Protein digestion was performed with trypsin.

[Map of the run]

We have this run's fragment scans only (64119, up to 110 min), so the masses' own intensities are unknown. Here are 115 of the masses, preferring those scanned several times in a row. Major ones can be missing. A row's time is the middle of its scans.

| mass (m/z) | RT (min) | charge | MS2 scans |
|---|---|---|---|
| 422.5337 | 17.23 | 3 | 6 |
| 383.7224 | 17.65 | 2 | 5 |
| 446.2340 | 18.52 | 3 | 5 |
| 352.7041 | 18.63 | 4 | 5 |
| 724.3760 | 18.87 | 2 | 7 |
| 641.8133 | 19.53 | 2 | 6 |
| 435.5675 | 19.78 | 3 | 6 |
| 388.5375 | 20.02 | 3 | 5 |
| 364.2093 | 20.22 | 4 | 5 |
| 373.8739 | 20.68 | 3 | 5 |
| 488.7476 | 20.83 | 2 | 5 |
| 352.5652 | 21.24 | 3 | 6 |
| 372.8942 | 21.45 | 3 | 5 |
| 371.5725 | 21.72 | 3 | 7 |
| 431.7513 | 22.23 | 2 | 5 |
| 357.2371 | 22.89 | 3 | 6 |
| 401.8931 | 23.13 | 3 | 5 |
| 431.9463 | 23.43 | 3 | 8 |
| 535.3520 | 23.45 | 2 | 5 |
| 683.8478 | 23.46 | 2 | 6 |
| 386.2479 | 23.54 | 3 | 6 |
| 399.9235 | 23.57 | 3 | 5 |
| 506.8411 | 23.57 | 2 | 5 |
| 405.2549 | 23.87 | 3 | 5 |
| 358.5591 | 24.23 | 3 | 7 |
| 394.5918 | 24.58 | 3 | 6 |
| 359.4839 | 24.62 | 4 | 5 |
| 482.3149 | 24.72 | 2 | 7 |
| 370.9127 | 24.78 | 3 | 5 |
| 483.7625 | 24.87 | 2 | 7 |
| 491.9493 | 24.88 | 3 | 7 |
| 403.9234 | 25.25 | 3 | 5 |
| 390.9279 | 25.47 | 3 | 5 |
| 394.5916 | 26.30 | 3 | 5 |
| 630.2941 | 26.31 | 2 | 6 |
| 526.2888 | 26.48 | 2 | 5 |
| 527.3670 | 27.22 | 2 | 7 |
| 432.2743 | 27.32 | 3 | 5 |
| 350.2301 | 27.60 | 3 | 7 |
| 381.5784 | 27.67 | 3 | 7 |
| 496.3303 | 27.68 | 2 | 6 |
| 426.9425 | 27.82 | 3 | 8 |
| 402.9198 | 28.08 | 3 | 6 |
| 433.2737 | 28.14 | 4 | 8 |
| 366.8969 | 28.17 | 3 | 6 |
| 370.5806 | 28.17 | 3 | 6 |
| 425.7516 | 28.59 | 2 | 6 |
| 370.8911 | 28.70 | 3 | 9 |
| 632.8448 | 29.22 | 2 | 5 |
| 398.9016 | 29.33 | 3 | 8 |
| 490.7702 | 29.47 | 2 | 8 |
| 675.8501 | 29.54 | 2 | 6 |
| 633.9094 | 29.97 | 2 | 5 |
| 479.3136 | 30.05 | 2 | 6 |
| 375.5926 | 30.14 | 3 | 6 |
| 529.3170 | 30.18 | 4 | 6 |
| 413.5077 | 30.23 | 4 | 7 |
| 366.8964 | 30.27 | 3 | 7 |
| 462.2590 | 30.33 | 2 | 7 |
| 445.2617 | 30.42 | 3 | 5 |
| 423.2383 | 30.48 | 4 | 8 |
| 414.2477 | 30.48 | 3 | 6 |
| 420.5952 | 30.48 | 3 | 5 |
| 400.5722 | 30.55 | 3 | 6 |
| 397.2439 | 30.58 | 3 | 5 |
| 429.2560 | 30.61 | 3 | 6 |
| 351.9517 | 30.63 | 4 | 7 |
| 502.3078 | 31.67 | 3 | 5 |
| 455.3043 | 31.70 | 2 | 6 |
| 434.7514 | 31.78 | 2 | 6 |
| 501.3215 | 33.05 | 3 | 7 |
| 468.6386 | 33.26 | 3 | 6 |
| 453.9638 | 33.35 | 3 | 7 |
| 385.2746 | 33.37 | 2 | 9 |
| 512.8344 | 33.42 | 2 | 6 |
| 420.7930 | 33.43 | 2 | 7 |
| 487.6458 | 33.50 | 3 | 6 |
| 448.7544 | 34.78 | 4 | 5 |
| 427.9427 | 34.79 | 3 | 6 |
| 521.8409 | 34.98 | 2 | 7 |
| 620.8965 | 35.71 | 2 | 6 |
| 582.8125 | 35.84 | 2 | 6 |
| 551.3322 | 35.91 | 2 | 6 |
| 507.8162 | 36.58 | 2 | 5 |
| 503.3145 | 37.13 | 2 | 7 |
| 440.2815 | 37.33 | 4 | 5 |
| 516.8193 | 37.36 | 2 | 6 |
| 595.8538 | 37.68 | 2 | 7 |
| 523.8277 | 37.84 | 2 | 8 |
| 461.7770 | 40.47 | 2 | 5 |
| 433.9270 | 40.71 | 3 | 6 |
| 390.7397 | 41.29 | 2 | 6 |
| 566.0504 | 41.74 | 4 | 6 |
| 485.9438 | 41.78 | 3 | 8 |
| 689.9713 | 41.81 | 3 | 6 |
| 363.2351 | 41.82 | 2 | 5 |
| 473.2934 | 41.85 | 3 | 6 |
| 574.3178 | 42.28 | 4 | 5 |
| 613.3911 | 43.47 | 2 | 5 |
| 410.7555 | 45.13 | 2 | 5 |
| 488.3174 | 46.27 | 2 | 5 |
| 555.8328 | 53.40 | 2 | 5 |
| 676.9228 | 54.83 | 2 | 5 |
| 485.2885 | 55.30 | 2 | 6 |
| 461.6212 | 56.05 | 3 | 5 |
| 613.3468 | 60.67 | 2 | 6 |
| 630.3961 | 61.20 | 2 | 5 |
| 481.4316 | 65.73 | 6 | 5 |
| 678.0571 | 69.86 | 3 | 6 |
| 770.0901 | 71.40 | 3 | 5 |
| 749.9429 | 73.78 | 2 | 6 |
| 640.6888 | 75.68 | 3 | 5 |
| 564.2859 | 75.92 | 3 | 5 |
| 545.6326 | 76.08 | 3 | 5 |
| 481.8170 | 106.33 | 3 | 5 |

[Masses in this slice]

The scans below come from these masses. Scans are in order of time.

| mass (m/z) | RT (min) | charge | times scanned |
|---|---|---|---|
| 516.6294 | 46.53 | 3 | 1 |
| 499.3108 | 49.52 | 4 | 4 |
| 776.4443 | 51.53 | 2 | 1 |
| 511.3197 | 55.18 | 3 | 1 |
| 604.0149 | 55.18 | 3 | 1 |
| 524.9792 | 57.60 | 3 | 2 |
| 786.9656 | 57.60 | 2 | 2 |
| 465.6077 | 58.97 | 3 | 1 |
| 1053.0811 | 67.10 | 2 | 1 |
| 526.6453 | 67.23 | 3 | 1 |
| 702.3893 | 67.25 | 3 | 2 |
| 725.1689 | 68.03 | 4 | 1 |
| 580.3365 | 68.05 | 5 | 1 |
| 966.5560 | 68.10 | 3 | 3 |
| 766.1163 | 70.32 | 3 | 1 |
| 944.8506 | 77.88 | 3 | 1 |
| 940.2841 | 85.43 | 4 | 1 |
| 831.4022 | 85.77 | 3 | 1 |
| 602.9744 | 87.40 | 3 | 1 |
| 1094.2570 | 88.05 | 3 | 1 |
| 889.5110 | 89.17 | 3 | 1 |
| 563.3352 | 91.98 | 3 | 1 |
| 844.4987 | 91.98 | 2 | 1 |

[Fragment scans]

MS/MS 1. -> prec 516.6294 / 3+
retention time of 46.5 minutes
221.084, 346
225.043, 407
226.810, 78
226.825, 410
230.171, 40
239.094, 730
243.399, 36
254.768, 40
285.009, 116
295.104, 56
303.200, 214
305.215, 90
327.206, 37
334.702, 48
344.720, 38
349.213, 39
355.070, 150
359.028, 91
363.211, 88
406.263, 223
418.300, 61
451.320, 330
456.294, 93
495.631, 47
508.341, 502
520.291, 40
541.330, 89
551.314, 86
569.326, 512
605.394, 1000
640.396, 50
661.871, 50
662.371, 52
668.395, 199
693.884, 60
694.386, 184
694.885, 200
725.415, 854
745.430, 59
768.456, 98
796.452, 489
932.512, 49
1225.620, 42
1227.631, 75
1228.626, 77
Assigned peaks: 451.320 [y1] | 508.341 [y2] | 605.394 [y3] | 303.200 [y3++] | 406.263 [b1] | 569.326 [b2] | 668.395 [b3] | 725.415 [b4] | 796.452 [b5] | 551.314 [b2-H2O] | 541.330 [a2] | 640.396 [a3] | 768.456 [a5] | 305.215 [whole tag]
Candidate peptides:
#1 [TMTpro]-TYVGAM[Oxidation]PGK[TMTpro] (near certain)

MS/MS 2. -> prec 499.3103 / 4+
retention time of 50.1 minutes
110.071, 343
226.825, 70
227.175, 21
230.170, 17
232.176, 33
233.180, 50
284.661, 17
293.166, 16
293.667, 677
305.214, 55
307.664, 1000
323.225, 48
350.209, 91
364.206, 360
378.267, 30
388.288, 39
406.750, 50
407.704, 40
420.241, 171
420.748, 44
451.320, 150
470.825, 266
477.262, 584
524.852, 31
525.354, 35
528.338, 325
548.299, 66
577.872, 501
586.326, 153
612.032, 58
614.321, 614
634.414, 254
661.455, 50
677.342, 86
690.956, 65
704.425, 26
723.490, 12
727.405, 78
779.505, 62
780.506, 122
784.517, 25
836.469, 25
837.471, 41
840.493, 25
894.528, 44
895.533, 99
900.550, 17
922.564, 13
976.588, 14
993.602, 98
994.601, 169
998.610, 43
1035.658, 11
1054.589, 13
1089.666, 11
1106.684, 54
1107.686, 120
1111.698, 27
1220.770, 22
Assigned peaks: 451.320 [y1] | 470.825 [y3++] | 528.338 [y4++] | 577.872 [y5++] | 634.414 [y6++] | 690.956 [y7++] | 420.241 [b1] | 477.262 [b2] | 614.321 [b3] | 307.664 [b3++] | 727.405 [b4] | 364.206 [b4++] | 840.493 [b5] | 420.748 [b5++] | 1054.589 [b7] | 586.326 [a3] | 227.175 [int LI] | 704.425 [int VN[Deamidated]GK[TMTpro]] | 110.071 [immonium H] | 305.214 [whole tag]
Candidate peptides:
#1 [TMTpro]-DGHLIVN[Deamidated]GK[TMTpro]K[TMTpro] (near certain)

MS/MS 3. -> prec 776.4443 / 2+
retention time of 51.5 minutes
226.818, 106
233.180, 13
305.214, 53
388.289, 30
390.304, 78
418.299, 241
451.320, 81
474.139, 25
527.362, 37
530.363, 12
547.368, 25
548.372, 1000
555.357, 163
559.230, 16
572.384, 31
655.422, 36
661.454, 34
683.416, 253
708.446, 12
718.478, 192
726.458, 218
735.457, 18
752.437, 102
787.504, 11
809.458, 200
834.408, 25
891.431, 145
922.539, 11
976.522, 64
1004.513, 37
Assigned peaks: 451.320 [y1] | 548.372 [y2] | 661.454 [y3] | 718.478 [y4] | 418.299 [b1] | 555.357 [b2] | 683.416 [b3] | 834.408 [b4] | 891.431 [b5] | 1004.513 [b6] | 530.363 [y2-H2O] | 390.304 [a1] | 527.362 [a2] | 655.422 [a3] | 976.522 [a6] | 474.139 [int HQC[Trioxidation]G] | 305.214 [whole tag]
Candidate peptides:
#1 [TMTpro]-LHQC[Trioxidation]GLPK[TMTpro] (very likely)

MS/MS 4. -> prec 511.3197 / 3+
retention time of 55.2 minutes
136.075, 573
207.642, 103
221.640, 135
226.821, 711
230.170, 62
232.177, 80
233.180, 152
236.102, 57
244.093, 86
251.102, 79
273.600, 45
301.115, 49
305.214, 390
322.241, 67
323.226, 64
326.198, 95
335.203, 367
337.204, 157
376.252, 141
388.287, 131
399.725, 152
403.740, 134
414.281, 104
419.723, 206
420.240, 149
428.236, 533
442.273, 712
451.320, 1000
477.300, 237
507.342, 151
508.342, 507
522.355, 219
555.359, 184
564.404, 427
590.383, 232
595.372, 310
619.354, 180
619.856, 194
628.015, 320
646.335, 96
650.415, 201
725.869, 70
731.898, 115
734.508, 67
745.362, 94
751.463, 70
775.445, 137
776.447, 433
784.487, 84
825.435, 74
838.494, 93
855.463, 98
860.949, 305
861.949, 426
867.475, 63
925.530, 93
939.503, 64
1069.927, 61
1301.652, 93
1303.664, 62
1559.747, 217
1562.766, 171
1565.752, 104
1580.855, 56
Assigned peaks: 451.320 [y1] | 564.404 [y2] | 734.508 [y4] | 442.273 [b1] | 221.640 [b1++] | 555.359 [b2] | 335.203 [b3++] | 399.725 [b4++] | 855.463 [b5] | 428.236 [b5++] | 326.198 [b3-H2O++] | 419.723 [b5-NH3++] | 414.281 [a1] | 301.115 [int NEG] | 305.214 [whole tag]
Candidate peptides:
#1 [TMTpro]-HINEGLLK[TMTpro] (near certain)

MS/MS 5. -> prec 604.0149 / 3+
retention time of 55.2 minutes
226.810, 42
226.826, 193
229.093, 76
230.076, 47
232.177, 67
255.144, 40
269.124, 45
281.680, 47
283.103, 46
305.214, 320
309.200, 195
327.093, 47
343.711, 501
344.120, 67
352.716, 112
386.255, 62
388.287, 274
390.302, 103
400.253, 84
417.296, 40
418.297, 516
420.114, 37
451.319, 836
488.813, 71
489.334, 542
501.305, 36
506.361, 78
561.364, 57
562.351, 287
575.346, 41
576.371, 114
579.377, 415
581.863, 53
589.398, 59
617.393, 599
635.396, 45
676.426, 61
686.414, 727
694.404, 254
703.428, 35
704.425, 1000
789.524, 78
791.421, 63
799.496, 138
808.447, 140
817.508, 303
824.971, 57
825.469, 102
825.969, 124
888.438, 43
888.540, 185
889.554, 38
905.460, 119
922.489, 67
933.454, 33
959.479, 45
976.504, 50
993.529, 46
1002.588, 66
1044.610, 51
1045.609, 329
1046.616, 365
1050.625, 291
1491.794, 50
Assigned peaks: 451.319 [y1] | 579.377 [y2] | 694.404 [y3] | 808.447 [y4] | 922.489 [y5] | 993.529 [y6] | 418.297 [b1] | 489.334 [b2] | 617.393 [b3] | 704.425 [b4] | 817.508 [b5] | 888.540 [b6] | 1002.588 [b7] | 561.364 [y2-H2O] | 562.351 [y2-NH3] | 281.680 [y2-NH3++] | 791.421 [y4-NH3] | 905.460 [y5-NH3] | 976.504 [y6-NH3] | 686.414 [b4-H2O] | 799.496 [b5-H2O] | 390.302 [a1] | 589.398 [a3] | 676.426 [a4] | 229.093 [int NN] | 230.076 [int ND] | 344.120 [int NND] | 305.214 [whole tag]
Candidate peptides:
#1 [TMTpro]-LAQSLANNDQK[TMTpro] (near certain)

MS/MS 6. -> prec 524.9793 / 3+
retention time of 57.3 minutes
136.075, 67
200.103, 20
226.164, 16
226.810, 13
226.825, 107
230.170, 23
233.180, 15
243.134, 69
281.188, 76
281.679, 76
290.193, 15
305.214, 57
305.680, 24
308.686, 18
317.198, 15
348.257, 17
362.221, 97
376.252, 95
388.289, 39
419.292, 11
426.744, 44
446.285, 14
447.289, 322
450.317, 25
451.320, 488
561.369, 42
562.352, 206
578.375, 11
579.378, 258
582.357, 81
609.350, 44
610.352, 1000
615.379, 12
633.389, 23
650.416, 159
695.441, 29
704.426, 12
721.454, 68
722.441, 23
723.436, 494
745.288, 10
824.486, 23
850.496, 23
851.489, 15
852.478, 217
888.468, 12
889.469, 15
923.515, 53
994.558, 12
Assigned peaks: 451.320 [y1] | 226.164 [y1++] | 579.378 [y2] | 290.193 [y2++] | 650.416 [y3] | 721.454 [y4] | 850.496 [y5] | 376.252 [b1] | 447.289 [b2] | 610.352 [b3] | 723.436 [b4] | 852.478 [b5] | 923.515 [b6] | 994.558 [b7] | 561.369 [y2-H2O] | 562.352 [y2-NH3] | 281.679 [y2-NH3++] | 633.389 [y3-NH3] | 317.198 [y3-NH3++] | 704.426 [y4-NH3] | 348.257 [a1] | 419.292 [a2] | 582.357 [a3] | 695.441 [a4] | 824.486 [a5] | 200.103 [int AQ] | 243.134 [int LE] | 136.075 [immonium Y] | 305.214 [whole tag]
Candidate peptides:
#1 [TMTpro]-AAYLEAAQK[TMTpro] (near certain)

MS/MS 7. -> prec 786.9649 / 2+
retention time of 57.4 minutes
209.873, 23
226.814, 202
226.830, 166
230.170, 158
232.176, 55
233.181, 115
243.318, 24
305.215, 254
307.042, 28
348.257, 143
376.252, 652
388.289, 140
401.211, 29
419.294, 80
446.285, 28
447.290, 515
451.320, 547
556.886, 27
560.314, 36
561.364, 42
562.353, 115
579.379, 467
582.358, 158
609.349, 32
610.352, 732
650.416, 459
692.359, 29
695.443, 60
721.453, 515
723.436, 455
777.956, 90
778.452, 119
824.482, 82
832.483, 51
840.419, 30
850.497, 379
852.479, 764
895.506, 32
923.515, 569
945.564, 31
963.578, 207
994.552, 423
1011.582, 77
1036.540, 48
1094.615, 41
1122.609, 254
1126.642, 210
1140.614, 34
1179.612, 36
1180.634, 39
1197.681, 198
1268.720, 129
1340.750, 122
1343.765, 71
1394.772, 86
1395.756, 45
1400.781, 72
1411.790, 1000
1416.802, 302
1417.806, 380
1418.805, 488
Same neutral mass as scan 6, in a different charge state and at about the same time. Recurring here: that scan's b5, b6, b7, y1, y2, y3, y4 and y5.
Assigned peaks: 451.320 [y1] | 579.379 [y2] | 650.416 [y3] | 721.453 [y4] | 850.497 [y5] | 963.578 [y6] | 1126.642 [y7] | 1197.681 [y8] | 376.252 [b1] | 447.290 [b2] | 610.352 [b3] | 723.436 [b4] | 852.479 [b5] | 923.515 [b6] | 994.552 [b7] | 1122.609 [b8] | 561.364 [y2-H2O] | 562.353 [y2-NH3] | 832.483 [y5-H2O] | 945.564 [y6-H2O] | 348.257 [a1] | 419.294 [a2] | 582.358 [a3] | 695.443 [a4] | 824.482 [a5] | 1094.615 [a8] | 777.956 [precursor-H2O++] | 778.452 [precursor-NH3++] | 305.215 [whole tag]
Candidate peptides:
#1 [TMTpro]-AAYLEAAQK[TMTpro] (near certain)

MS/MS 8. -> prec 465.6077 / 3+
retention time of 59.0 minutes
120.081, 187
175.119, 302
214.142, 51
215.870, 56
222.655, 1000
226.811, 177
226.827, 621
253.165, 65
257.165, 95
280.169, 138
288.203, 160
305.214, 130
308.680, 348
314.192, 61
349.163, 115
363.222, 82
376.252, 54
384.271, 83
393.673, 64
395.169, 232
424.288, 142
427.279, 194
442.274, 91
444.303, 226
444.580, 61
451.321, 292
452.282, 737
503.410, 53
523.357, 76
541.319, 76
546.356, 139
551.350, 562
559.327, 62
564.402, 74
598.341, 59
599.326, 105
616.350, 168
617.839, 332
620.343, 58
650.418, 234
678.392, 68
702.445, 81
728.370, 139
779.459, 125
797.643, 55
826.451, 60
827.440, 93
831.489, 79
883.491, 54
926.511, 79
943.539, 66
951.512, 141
Assigned peaks: 175.119 [y1] | 444.303 [y3] | 222.655 [y3++] | 559.327 [y4] | 280.169 [y4++] | 616.350 [y5] | 308.680 [y5++] | 943.539 [y8] | 452.282 [b1] | 551.350 [b2] | 650.418 [b3] | 779.459 [b4] | 951.512 [b6] | 314.192 [y2-NH3] | 427.279 [y3-NH3] | 214.142 [y3-NH3++] | 541.319 [y4-H2O] | 598.341 [y5-H2O] | 599.326 [y5-NH3] | 728.370 [y6-NH3] | 826.451 [y7-H2O] | 827.440 [y7-NH3] | 926.511 [y8-NH3] | 424.288 [a1] | 523.357 [a2] | 120.081 [immonium F] | 305.214 [whole tag]
Candidate peptides:
#1 [TMTpro]-FVVEGDLRR (near certain)

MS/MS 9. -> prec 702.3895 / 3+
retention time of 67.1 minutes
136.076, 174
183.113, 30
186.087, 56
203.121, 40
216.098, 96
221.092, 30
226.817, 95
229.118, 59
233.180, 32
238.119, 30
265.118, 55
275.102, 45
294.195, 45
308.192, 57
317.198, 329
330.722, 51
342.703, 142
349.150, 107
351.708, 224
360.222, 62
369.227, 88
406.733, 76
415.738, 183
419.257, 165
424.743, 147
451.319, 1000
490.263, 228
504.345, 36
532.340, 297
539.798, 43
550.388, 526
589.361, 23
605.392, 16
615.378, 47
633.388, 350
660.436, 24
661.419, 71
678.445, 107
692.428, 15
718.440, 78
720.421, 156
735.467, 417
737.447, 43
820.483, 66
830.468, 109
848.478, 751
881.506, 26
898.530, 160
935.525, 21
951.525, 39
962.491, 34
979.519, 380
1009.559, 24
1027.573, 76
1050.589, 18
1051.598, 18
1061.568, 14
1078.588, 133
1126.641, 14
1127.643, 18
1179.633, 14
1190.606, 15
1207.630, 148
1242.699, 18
Assigned peaks: 451.319 [y1] | 550.388 [y2] | 678.445 [y3] | 735.467 [y4] | 898.530 [y5] | 1027.573 [y6] | 1126.641 [y7] | 419.257 [b1] | 532.340 [b2] | 633.388 [b3] | 720.421 [b4] | 848.478 [b5] | 979.519 [b6] | 1078.588 [b7] | 1207.630 [b8] | 660.436 [y3-H2O] | 661.419 [y3-NH3] | 718.440 [y4-NH3] | 881.506 [y5-NH3] | 1009.559 [y6-H2O] | 615.378 [b3-H2O] | 830.468 [b5-H2O] | 962.491 [b6-NH3] | 1061.568 [b7-NH3] | 1190.606 [b8-NH3] | 504.345 [a2] | 605.392 [a3] | 692.428 [a4] | 820.483 [a5] | 951.525 [a6] | 1050.589 [a7] | 1179.633 [a8] | 186.087 [int GQ] | 216.098 [int SQ] | 221.092 [int YG] | 229.118 [int VE] | 349.150 [int YGQ] | 136.076 [immonium Y] | 1051.598 [a7 iso1] | 1127.643 [y7 iso1]
Candidate peptides:
#1 [TMTpro]-NLTSQMVEYGQVK[TMTpro] (near certain)

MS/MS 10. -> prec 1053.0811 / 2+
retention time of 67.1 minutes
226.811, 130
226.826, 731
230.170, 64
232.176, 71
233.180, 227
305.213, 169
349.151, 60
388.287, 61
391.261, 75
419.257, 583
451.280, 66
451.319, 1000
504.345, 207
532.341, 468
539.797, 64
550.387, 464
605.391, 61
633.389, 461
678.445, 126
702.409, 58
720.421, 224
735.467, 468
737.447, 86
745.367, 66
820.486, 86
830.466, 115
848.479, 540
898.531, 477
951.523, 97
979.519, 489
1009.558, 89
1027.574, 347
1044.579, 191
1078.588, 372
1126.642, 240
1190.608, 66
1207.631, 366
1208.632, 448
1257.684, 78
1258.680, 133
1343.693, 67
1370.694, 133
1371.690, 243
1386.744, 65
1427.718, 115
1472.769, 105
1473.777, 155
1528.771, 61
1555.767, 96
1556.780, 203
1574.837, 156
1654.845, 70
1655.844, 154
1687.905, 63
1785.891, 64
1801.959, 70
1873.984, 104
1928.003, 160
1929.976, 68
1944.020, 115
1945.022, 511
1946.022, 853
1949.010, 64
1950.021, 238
The same neutral mass as scan 9, in a different charge state and at about the same time. Recurring here: scan 9's b8, y1, y2, y3, y4, y5, y6 and y7.
Assigned peaks: 451.319 [y1] | 550.387 [y2] | 678.445 [y3] | 735.467 [y4] | 898.531 [y5] | 1027.574 [y6] | 1126.642 [y7] | 1257.684 [y8] | 1472.769 [y10] | 419.257 [b1] | 532.341 [b2] | 633.389 [b3] | 720.421 [b4] | 848.479 [b5] | 979.519 [b6] | 1078.588 [b7] | 1207.631 [b8] | 1370.694 [b9] | 1427.718 [b10] | 1555.767 [b11] | 1654.845 [b12] | 1009.558 [y6-H2O] | 1556.780 [y11-NH3] | 702.409 [b4-H2O] | 830.466 [b5-H2O] | 1190.608 [b8-NH3] | 391.261 [a1] | 504.345 [a2] | 605.391 [a3] | 820.486 [a5] | 951.523 [a6] | 349.151 [int YGQ] | 305.213 [whole tag] | 1208.632 [b8 iso1] | 1473.777 [y10 iso1]
Candidate peptides:
#1 [TMTpro]-NLTSQMVEYGQVK[TMTpro] (near certain)

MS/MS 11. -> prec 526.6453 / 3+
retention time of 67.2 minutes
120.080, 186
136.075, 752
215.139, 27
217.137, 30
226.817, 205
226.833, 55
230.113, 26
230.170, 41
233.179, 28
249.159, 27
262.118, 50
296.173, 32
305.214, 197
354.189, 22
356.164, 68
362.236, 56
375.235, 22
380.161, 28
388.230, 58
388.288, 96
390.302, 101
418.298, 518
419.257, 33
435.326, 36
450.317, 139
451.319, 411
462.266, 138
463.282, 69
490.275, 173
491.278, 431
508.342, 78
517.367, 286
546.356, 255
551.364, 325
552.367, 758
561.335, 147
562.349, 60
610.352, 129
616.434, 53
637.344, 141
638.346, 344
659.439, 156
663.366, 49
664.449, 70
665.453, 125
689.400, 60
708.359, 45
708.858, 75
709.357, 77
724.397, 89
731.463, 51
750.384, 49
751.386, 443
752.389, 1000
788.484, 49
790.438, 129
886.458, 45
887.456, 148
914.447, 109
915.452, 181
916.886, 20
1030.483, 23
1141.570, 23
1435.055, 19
Assigned peaks: 375.235 [y3] | 462.266 [y4] | 561.335 [y5] | 790.438 [y7] | 418.298 [b1] | 546.356 [b2] | 659.439 [b3] | 788.484 [b4] | 390.302 [a1] | 305.214 [whole tag]
Candidate peptides:
#1 [TMTpro]-LQLETQVSSLR (near certain)

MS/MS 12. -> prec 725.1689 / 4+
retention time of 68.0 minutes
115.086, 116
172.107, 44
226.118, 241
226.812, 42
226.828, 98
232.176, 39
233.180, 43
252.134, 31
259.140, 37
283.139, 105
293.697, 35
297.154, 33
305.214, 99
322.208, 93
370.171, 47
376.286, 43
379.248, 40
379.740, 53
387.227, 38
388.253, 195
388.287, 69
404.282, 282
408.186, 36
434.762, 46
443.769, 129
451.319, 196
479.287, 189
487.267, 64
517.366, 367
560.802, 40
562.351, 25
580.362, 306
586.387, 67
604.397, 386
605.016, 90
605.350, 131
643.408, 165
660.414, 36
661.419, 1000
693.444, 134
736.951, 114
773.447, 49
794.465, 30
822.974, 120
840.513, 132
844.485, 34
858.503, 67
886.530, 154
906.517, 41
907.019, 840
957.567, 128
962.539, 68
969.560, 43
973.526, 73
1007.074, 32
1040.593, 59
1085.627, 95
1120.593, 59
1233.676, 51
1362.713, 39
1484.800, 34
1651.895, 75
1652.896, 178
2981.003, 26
Assigned peaks: 451.319 [y1] | 580.362 [y2] | 693.444 [y3] | 840.513 [y4] | 969.560 [y5] | 1040.593 [y6] | 736.951 [y7++] | 794.465 [y8++] | 822.974 [y9++] | 907.019 [y11++] | 605.016 [y11+++] | 404.282 [b1] | 517.366 [b2] | 604.397 [b3] | 661.419 [b4] | 886.530 [b6] | 957.567 [b7] | 1085.627 [b8] | 562.351 [y2-H2O] | 962.539 [y12-NH3++] | 586.387 [b3-H2O] | 643.408 [b4-H2O] | 376.286 [a1] | 226.118 [int PQ] | 283.139 [int GPQ] | 297.154 [int PQA] | 370.171 [int SGPQ] | 773.447 [int PAGDK[TMTpro]] | 844.485 [int PAGDK[TMTpro]A] | 305.214 [whole tag] | 605.350 [y11+++ iso1]
Candidate peptides:
#1 [TMTpro]-VLSGPQAQPAGDK[TMTpro]AEFIEK[TMTpro] (near certain)

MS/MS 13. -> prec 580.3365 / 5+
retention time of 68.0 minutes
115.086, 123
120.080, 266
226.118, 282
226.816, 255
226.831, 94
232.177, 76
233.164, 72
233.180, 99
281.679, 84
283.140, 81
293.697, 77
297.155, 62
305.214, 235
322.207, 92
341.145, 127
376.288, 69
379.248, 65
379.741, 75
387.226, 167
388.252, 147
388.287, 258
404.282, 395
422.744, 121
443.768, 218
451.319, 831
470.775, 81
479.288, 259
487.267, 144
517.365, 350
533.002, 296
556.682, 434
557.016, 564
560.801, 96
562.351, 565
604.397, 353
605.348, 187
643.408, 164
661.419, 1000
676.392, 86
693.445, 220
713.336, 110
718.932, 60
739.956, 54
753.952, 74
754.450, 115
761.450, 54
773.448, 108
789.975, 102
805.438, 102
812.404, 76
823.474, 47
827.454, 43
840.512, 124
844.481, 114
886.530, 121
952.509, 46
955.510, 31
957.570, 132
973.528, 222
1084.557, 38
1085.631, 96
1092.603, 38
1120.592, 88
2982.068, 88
The same neutral mass as scan 12, at another charge and at about the same time. Shared peaks include scan 12's b3, b4, b6, b7, b8, y1, y3 and y4.
Assigned peaks: 451.319 [y1] | 693.445 [y3] | 840.512 [y4] | 404.282 [b1] | 517.365 [b2] | 604.397 [b3] | 661.419 [b4] | 886.530 [b6] | 957.570 [b7] | 1085.631 [b8] | 562.351 [y2-H2O] | 281.679 [y2-H2O++] | 643.408 [b4-H2O] | 376.288 [a1] | 226.118 [int PQ] | 283.140 [int GPQ] | 297.155 [int PQA] | 341.145 [int PAGD] | 676.392 [int AGDK[TMTpro]] | 773.448 [int PAGDK[TMTpro]] | 844.481 [int PAGDK[TMTpro]A] | 120.080 [immonium F] | 305.214 [whole tag]
Candidate peptides:
#1 [TMTpro]-VLSGPQAQPAGDK[TMTpro]AEFIEK[TMTpro] (near certain)

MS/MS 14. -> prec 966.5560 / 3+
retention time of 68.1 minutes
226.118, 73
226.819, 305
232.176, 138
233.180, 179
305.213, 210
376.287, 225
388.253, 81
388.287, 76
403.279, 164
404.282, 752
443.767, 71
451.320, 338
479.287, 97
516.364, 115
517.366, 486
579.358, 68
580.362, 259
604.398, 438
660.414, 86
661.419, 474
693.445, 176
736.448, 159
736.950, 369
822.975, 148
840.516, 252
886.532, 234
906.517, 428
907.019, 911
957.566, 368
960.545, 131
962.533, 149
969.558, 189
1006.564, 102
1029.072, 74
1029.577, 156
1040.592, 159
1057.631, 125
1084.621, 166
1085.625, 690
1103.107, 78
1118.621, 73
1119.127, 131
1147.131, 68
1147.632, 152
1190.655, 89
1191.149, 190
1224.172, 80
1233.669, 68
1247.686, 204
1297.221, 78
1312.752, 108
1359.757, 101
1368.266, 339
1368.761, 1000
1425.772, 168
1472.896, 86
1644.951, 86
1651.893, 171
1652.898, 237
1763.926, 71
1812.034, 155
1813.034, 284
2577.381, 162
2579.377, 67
Same neutral mass as scan 13, in a different charge state and at about the same time. The peaks in common include that scan's b3, b4, b6, b7, b8, y1, y3 and y4.
Assigned peaks: 451.320 [y1] | 580.362 [y2] | 693.445 [y3] | 840.516 [y4] | 969.558 [y5] | 1040.592 [y6] | 1472.896 [y7] | 736.950 [y7++] | 1644.951 [y9] | 822.975 [y9++] | 1813.034 [y11] | 907.019 [y11++] | 1006.564 [y13++] | 1119.127 [y15++] | 1147.632 [y16++] | 1191.149 [y17++] | 1247.686 [y18++] | 404.282 [b1] | 517.366 [b2] | 604.398 [b3] | 661.419 [b4] | 886.532 [b6] | 957.566 [b7] | 1085.625 [b8] | 1425.772 [b12] | 1029.577 [b15++] | 1103.107 [b16++] | 1224.172 [b18++] | 962.533 [y12-NH3++] | 376.287 [a1] | 1057.631 [a8] | 960.545 [precursor-H2O+++] | 226.118 [int PQ] | 305.213 [whole tag]
Candidate peptides:
#1 [TMTpro]-VLSGPQAQPAGDK[TMTpro]AEFIEK[TMTpro] (near certain)

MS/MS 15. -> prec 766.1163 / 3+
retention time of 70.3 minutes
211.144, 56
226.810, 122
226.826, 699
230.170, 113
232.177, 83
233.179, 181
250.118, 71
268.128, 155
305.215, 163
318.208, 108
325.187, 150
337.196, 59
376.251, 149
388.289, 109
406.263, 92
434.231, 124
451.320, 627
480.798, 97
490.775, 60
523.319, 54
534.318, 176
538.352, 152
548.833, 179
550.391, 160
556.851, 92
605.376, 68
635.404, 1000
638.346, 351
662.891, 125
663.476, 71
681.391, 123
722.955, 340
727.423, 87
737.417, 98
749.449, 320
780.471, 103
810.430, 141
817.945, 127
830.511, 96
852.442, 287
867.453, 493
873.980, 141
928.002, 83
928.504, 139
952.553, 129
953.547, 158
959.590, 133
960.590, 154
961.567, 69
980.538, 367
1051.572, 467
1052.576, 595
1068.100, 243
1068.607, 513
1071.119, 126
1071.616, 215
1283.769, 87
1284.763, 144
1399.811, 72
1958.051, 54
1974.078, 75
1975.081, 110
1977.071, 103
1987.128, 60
Assigned peaks: 451.320 [y1] | 550.391 [y2] | 663.476 [y3] | 722.955 [y7++] | 780.471 [y8++] | 376.251 [b1] | 523.319 [b2] | 638.346 [b3] | 737.417 [b4] | 852.442 [b5] | 873.980 [b10++] | 305.215 [whole tag]
Candidate peptides:
#1 [TMTpro]-AFDVN[Deamidated]GK[TMTpro]EYIVK[TMTpro] (near certain)

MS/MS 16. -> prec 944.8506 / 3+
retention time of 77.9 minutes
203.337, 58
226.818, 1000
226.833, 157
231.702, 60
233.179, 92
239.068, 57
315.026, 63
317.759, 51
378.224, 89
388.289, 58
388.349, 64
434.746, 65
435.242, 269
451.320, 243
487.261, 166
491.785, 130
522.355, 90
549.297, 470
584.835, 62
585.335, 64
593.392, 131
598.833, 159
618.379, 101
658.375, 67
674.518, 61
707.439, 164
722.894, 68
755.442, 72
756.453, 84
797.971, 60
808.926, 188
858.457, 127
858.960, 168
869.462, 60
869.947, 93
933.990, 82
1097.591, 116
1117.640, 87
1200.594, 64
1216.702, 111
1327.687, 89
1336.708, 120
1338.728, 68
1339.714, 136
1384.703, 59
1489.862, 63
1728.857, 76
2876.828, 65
Assigned peaks: 487.261 [y4] | 1117.640 [y10] | 1216.702 [y11] | 658.375 [b7++] | 722.894 [b8++] | 808.926 [b10++] | 858.457 [b11++] | 858.960 [b11++ iso1]
Candidate peptides:
#1 [TMTpro]-TGK[TMTpro]GEYAEGDVFLGLTVPQSR (very likely)

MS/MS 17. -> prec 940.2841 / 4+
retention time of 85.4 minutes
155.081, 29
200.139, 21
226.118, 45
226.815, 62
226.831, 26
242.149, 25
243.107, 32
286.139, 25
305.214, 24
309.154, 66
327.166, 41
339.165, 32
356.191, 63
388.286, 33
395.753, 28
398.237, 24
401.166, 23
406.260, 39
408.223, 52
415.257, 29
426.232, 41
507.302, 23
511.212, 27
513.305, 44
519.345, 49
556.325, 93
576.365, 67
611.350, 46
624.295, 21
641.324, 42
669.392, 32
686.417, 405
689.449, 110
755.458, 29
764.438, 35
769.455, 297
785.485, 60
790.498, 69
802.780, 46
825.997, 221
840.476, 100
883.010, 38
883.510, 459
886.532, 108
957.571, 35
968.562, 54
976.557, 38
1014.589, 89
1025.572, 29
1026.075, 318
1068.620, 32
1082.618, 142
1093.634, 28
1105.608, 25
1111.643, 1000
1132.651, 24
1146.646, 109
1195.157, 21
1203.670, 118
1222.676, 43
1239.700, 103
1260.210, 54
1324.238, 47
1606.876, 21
Assigned peaks: 686.417 [y6] | 785.485 [y7] | 886.532 [y8] | 957.571 [y9] | 1014.589 [y10] | 1111.643 [y11] | 556.325 [y11++] | 1239.700 [y12] | 406.260 [b1] | 519.345 [b2] | 576.365 [b3] | 689.449 [b4] | 790.498 [b5] | 976.557 [b7] | 1105.608 [b8] | 769.455 [b9++] | 825.997 [b10++] | 883.510 [b11++] | 968.562 [b13++] | 1026.075 [b14++] | 1082.618 [b15++] | 1146.646 [b16++] | 1203.670 [b17++] | 1260.210 [b18++] | 1324.238 [b19++] | 669.392 [y6-NH3] | 1093.634 [y11-H2O] | 1222.676 [y12-NH3] | 611.350 [y12-H2O++] | 1195.157 [b17-NH3++] | 155.081 [int PG] | 226.118 [int QP] | 242.149 [int LQ] | 243.107 [int QN] | 286.139 [int DIG] | 327.166 [int PGAT] | 356.191 [int LQN] | 401.166 [int DIGD] | 426.232 [int PGATV] | 305.214 [whole tag]
Candidate peptides:
#1 [TMTpro]-TLGLTGEEK[TMTpro]IDIGDLQNLQPGATVPVTLTR (near certain)

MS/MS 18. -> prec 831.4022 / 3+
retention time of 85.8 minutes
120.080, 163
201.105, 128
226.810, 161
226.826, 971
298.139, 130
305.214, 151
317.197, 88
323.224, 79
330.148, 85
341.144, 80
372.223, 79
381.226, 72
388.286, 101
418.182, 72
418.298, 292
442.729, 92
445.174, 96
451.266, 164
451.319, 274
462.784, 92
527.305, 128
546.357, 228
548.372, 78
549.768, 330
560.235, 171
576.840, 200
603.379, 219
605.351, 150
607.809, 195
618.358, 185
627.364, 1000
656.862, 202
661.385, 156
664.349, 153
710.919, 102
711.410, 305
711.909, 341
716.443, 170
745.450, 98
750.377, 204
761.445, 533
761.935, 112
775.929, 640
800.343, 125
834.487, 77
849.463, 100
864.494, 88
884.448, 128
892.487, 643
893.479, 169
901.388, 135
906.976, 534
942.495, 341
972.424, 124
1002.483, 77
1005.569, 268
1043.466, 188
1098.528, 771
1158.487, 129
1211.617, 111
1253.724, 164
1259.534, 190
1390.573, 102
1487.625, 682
Assigned peaks: 800.343 [y6] | 901.388 [y7] | 972.424 [y8] | 1043.466 [y9] | 1158.487 [y10] | 1259.534 [y11] | 1390.573 [y12] | 1487.625 [y13] | 418.298 [b1] | 546.357 [b2] | 761.445 [b4] | 892.487 [b5] | 1005.569 [b6] | 864.494 [a5] | 330.148 [int PMT] | 445.174 [int PMTD] | 120.080 [immonium F] | 305.214 [whole tag]
Candidate peptides:
#1 [TMTpro]-IQSQMIPMTDAATFEMMSR (near certain)

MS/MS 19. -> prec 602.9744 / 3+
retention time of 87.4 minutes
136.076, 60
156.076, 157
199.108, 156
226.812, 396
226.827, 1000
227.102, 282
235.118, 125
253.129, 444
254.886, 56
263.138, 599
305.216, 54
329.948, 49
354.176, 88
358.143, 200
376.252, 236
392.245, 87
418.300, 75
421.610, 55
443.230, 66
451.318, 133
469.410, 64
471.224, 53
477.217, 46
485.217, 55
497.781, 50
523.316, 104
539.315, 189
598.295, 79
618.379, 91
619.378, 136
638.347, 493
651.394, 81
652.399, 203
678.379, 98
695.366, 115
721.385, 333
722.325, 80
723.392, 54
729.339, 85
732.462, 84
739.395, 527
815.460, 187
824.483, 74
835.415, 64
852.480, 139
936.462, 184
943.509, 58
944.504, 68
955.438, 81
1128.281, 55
Assigned peaks: 156.076 [y1] | 253.129 [y2] | 354.176 [y3] | 485.217 [y4] | 598.295 [y5] | 729.339 [y6] | 955.438 [y8] | 376.252 [b1] | 523.316 [b2] | 638.347 [b3] | 739.395 [b4] | 852.480 [b5] | 235.118 [y2-H2O] | 721.385 [b4-H2O] | 824.483 [a5] | 358.143 [int PEM] | 443.230 [int IMTP] | 471.224 [int LPEM] | 477.217 [int MIMT] | 305.216 [whole tag]
Candidate peptides:
#1 [TMTpro]-AFDTLPEMIMTPH (near certain)

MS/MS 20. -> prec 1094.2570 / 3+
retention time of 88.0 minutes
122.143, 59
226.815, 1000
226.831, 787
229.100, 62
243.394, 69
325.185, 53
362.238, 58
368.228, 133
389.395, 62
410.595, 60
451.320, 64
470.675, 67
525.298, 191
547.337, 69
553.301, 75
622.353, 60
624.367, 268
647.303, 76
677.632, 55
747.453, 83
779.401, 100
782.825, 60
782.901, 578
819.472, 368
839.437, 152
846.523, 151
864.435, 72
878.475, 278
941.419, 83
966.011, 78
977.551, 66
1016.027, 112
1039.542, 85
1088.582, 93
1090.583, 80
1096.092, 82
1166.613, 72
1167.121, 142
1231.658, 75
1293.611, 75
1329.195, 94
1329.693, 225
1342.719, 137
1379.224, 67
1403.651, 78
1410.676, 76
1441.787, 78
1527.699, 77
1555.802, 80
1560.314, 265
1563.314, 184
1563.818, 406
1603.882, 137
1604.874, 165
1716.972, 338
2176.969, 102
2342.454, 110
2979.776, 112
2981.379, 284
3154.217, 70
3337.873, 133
Assigned peaks: 819.472 [y7] | 1090.583 [y10] | 1603.882 [y15] | 1716.972 [y16] | 1166.613 [y21++] | 1329.195 [y24++] | 362.238 [b1] | 525.298 [b2] | 624.367 [b3] | 782.901 [b11++] | 839.437 [b12++] | 966.011 [b15++] | 1039.542 [b16++] | 1096.092 [b17++] | 1231.658 [b20++] | 368.228 [y3-NH3] | 1088.582 [precursor-NH3+++] | 1167.121 [y21++ iso1] | 1329.693 [y24++ iso1] | 1604.874 [y15 iso1]
Candidate peptides:
#1 [TMTpro]-GYVPVENRETDLPVGFIGVDALYSPIR (very likely)

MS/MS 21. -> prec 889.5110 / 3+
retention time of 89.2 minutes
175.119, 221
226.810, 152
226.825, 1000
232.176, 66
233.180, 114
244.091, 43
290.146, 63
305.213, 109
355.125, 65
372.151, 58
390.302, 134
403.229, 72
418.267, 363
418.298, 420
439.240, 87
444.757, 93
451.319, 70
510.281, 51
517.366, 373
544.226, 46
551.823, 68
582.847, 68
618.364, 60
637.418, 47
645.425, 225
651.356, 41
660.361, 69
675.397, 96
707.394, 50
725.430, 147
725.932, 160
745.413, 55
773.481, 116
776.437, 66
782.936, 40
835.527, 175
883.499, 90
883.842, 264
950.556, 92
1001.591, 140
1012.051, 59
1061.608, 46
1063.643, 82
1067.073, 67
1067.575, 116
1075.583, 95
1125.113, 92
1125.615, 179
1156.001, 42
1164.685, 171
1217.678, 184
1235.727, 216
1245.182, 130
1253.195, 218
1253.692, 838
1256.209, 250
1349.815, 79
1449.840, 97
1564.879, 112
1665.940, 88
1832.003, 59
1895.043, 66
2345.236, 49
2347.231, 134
Assigned peaks: 175.119 [y1] | 290.146 [y2] | 403.229 [y3] | 835.527 [y4] | 418.267 [y4++] | 950.556 [y5] | 1063.643 [y6] | 1164.685 [y7] | 582.847 [y7++] | 1235.727 [y8] | 618.364 [y8++] | 1449.840 [y10] | 725.430 [y10++] | 1564.879 [y11] | 782.936 [y11++] | 1665.940 [y12] | 1075.583 [y16++] | 1125.113 [y17++] | 418.298 [b1] | 517.366 [b2] | 645.425 [b3] | 773.481 [b4] | 1001.591 [b6] | 1217.678 [b8] | 1832.003 [b14] | 1067.073 [y16-NH3++] | 390.302 [a1] | 883.499 [precursor-H2O+++] | 883.842 [precursor-NH3+++] | 244.091 [int QD] | 372.151 [int QQD] | 305.213 [whole tag] | 725.932 [y10++ iso1] | 1067.575 [y16-NH3++ iso1] | 1125.615 [y17++ iso1]
Candidate peptides:
#1 [TMTpro]-LVQQDLTDTLATLDK[TMTpro]IDR (near certain)

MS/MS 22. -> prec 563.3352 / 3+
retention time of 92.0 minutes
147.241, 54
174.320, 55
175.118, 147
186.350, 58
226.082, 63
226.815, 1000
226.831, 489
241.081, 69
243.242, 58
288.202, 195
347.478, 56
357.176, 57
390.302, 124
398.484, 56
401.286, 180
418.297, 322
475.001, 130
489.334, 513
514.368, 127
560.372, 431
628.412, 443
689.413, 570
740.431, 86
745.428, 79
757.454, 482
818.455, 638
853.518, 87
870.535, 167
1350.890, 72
Assigned peaks: 175.118 [y1] | 288.202 [y2] | 401.286 [y3] | 514.368 [y4] | 628.412 [y5] | 757.454 [y6] | 870.535 [y7] | 418.297 [b1] | 489.334 [b2] | 560.372 [b3] | 689.413 [b4] | 818.455 [b5] | 740.431 [y6-NH3] | 853.518 [y7-NH3] | 390.302 [a1] | 357.176 [int IEN]
Candidate peptides:
#1 [TMTpro]-IAAEEIENLLLR (near certain)

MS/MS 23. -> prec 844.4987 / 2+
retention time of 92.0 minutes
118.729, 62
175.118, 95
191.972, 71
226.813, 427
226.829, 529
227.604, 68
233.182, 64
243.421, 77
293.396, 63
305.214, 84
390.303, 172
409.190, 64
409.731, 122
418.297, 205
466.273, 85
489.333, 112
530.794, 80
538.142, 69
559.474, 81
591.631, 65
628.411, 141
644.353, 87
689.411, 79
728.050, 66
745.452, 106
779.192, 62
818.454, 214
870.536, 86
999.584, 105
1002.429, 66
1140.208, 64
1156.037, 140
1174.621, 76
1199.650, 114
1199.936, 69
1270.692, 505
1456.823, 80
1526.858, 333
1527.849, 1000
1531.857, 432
Same neutral mass as scan 22, in a different charge state and at about the same time. Shared peaks include that scan's b1, b2, b4, b5, y1, y5 and y7.
Assigned peaks: 175.118 [y1] | 628.411 [y5] | 870.536 [y7] | 999.584 [y8] | 1199.650 [y10] | 1270.692 [y11] | 418.297 [b1] | 489.333 [b2] | 689.411 [b4] | 818.454 [b5] | 1174.621 [b8] | 390.303 [a1] | 305.214 [whole tag]
Candidate peptides:
#1 [TMTpro]-IAAEEIENLLLR (near certain)

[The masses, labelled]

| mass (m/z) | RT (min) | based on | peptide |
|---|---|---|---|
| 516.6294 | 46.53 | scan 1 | [TMTpro]-TYVGAM[Oxidation]PGK[TMTpro] |
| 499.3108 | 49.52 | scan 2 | [TMTpro]-DGHLIVN[Deamidated]GK[TMTpro]K[TMTpro] |
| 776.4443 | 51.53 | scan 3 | [TMTpro]-LHQC[Trioxidation]GLPK[TMTpro] |
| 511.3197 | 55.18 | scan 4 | [TMTpro]-HINEGLLK[TMTpro] |
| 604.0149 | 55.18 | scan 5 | [TMTpro]-LAQSLANNDQK[TMTpro] |
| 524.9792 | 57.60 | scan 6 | [TMTpro]-AAYLEAAQK[TMTpro] |
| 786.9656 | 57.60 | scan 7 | [TMTpro]-AAYLEAAQK[TMTpro] |
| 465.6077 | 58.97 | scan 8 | [TMTpro]-FVVEGDLRR |
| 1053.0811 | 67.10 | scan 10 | [TMTpro]-NLTSQMVEYGQVK[TMTpro] |
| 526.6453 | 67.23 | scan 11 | [TMTpro]-LQLETQVSSLR |
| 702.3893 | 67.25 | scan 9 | [TMTpro]-NLTSQMVEYGQVK[TMTpro] |
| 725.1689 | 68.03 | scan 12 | [TMTpro]-VLSGPQAQPAGDK[TMTpro]AEFIEK[TMTpro] |
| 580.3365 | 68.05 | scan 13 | [TMTpro]-VLSGPQAQPAGDK[TMTpro]AEFIEK[TMTpro] |
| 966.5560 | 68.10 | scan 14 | [TMTpro]-VLSGPQAQPAGDK[TMTpro]AEFIEK[TMTpro] |
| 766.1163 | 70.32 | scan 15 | [TMTpro]-AFDVN[Deamidated]GK[TMTpro]EYIVK[TMTpro] |
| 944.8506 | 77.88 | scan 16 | [TMTpro]-TGK[TMTpro]GEYAEGDVFLGLTVPQSR |
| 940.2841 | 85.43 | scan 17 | [TMTpro]-TLGLTGEEK[TMTpro]IDIGDLQNLQPGATVPVTLTR |
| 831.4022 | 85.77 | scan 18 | [TMTpro]-IQSQMIPMTDAATFEMMSR |
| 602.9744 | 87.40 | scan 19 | [TMTpro]-AFDTLPEMIMTPH |
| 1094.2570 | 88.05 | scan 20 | [TMTpro]-GYVPVENRETDLPVGFIGVDALYSPIR |
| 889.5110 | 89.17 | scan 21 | [TMTpro]-LVQQDLTDTLATLDK[TMTpro]IDR |
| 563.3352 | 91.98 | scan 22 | [TMTpro]-IAAEEIENLLLR |
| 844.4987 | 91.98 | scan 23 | [TMTpro]-IAAEEIENLLLR |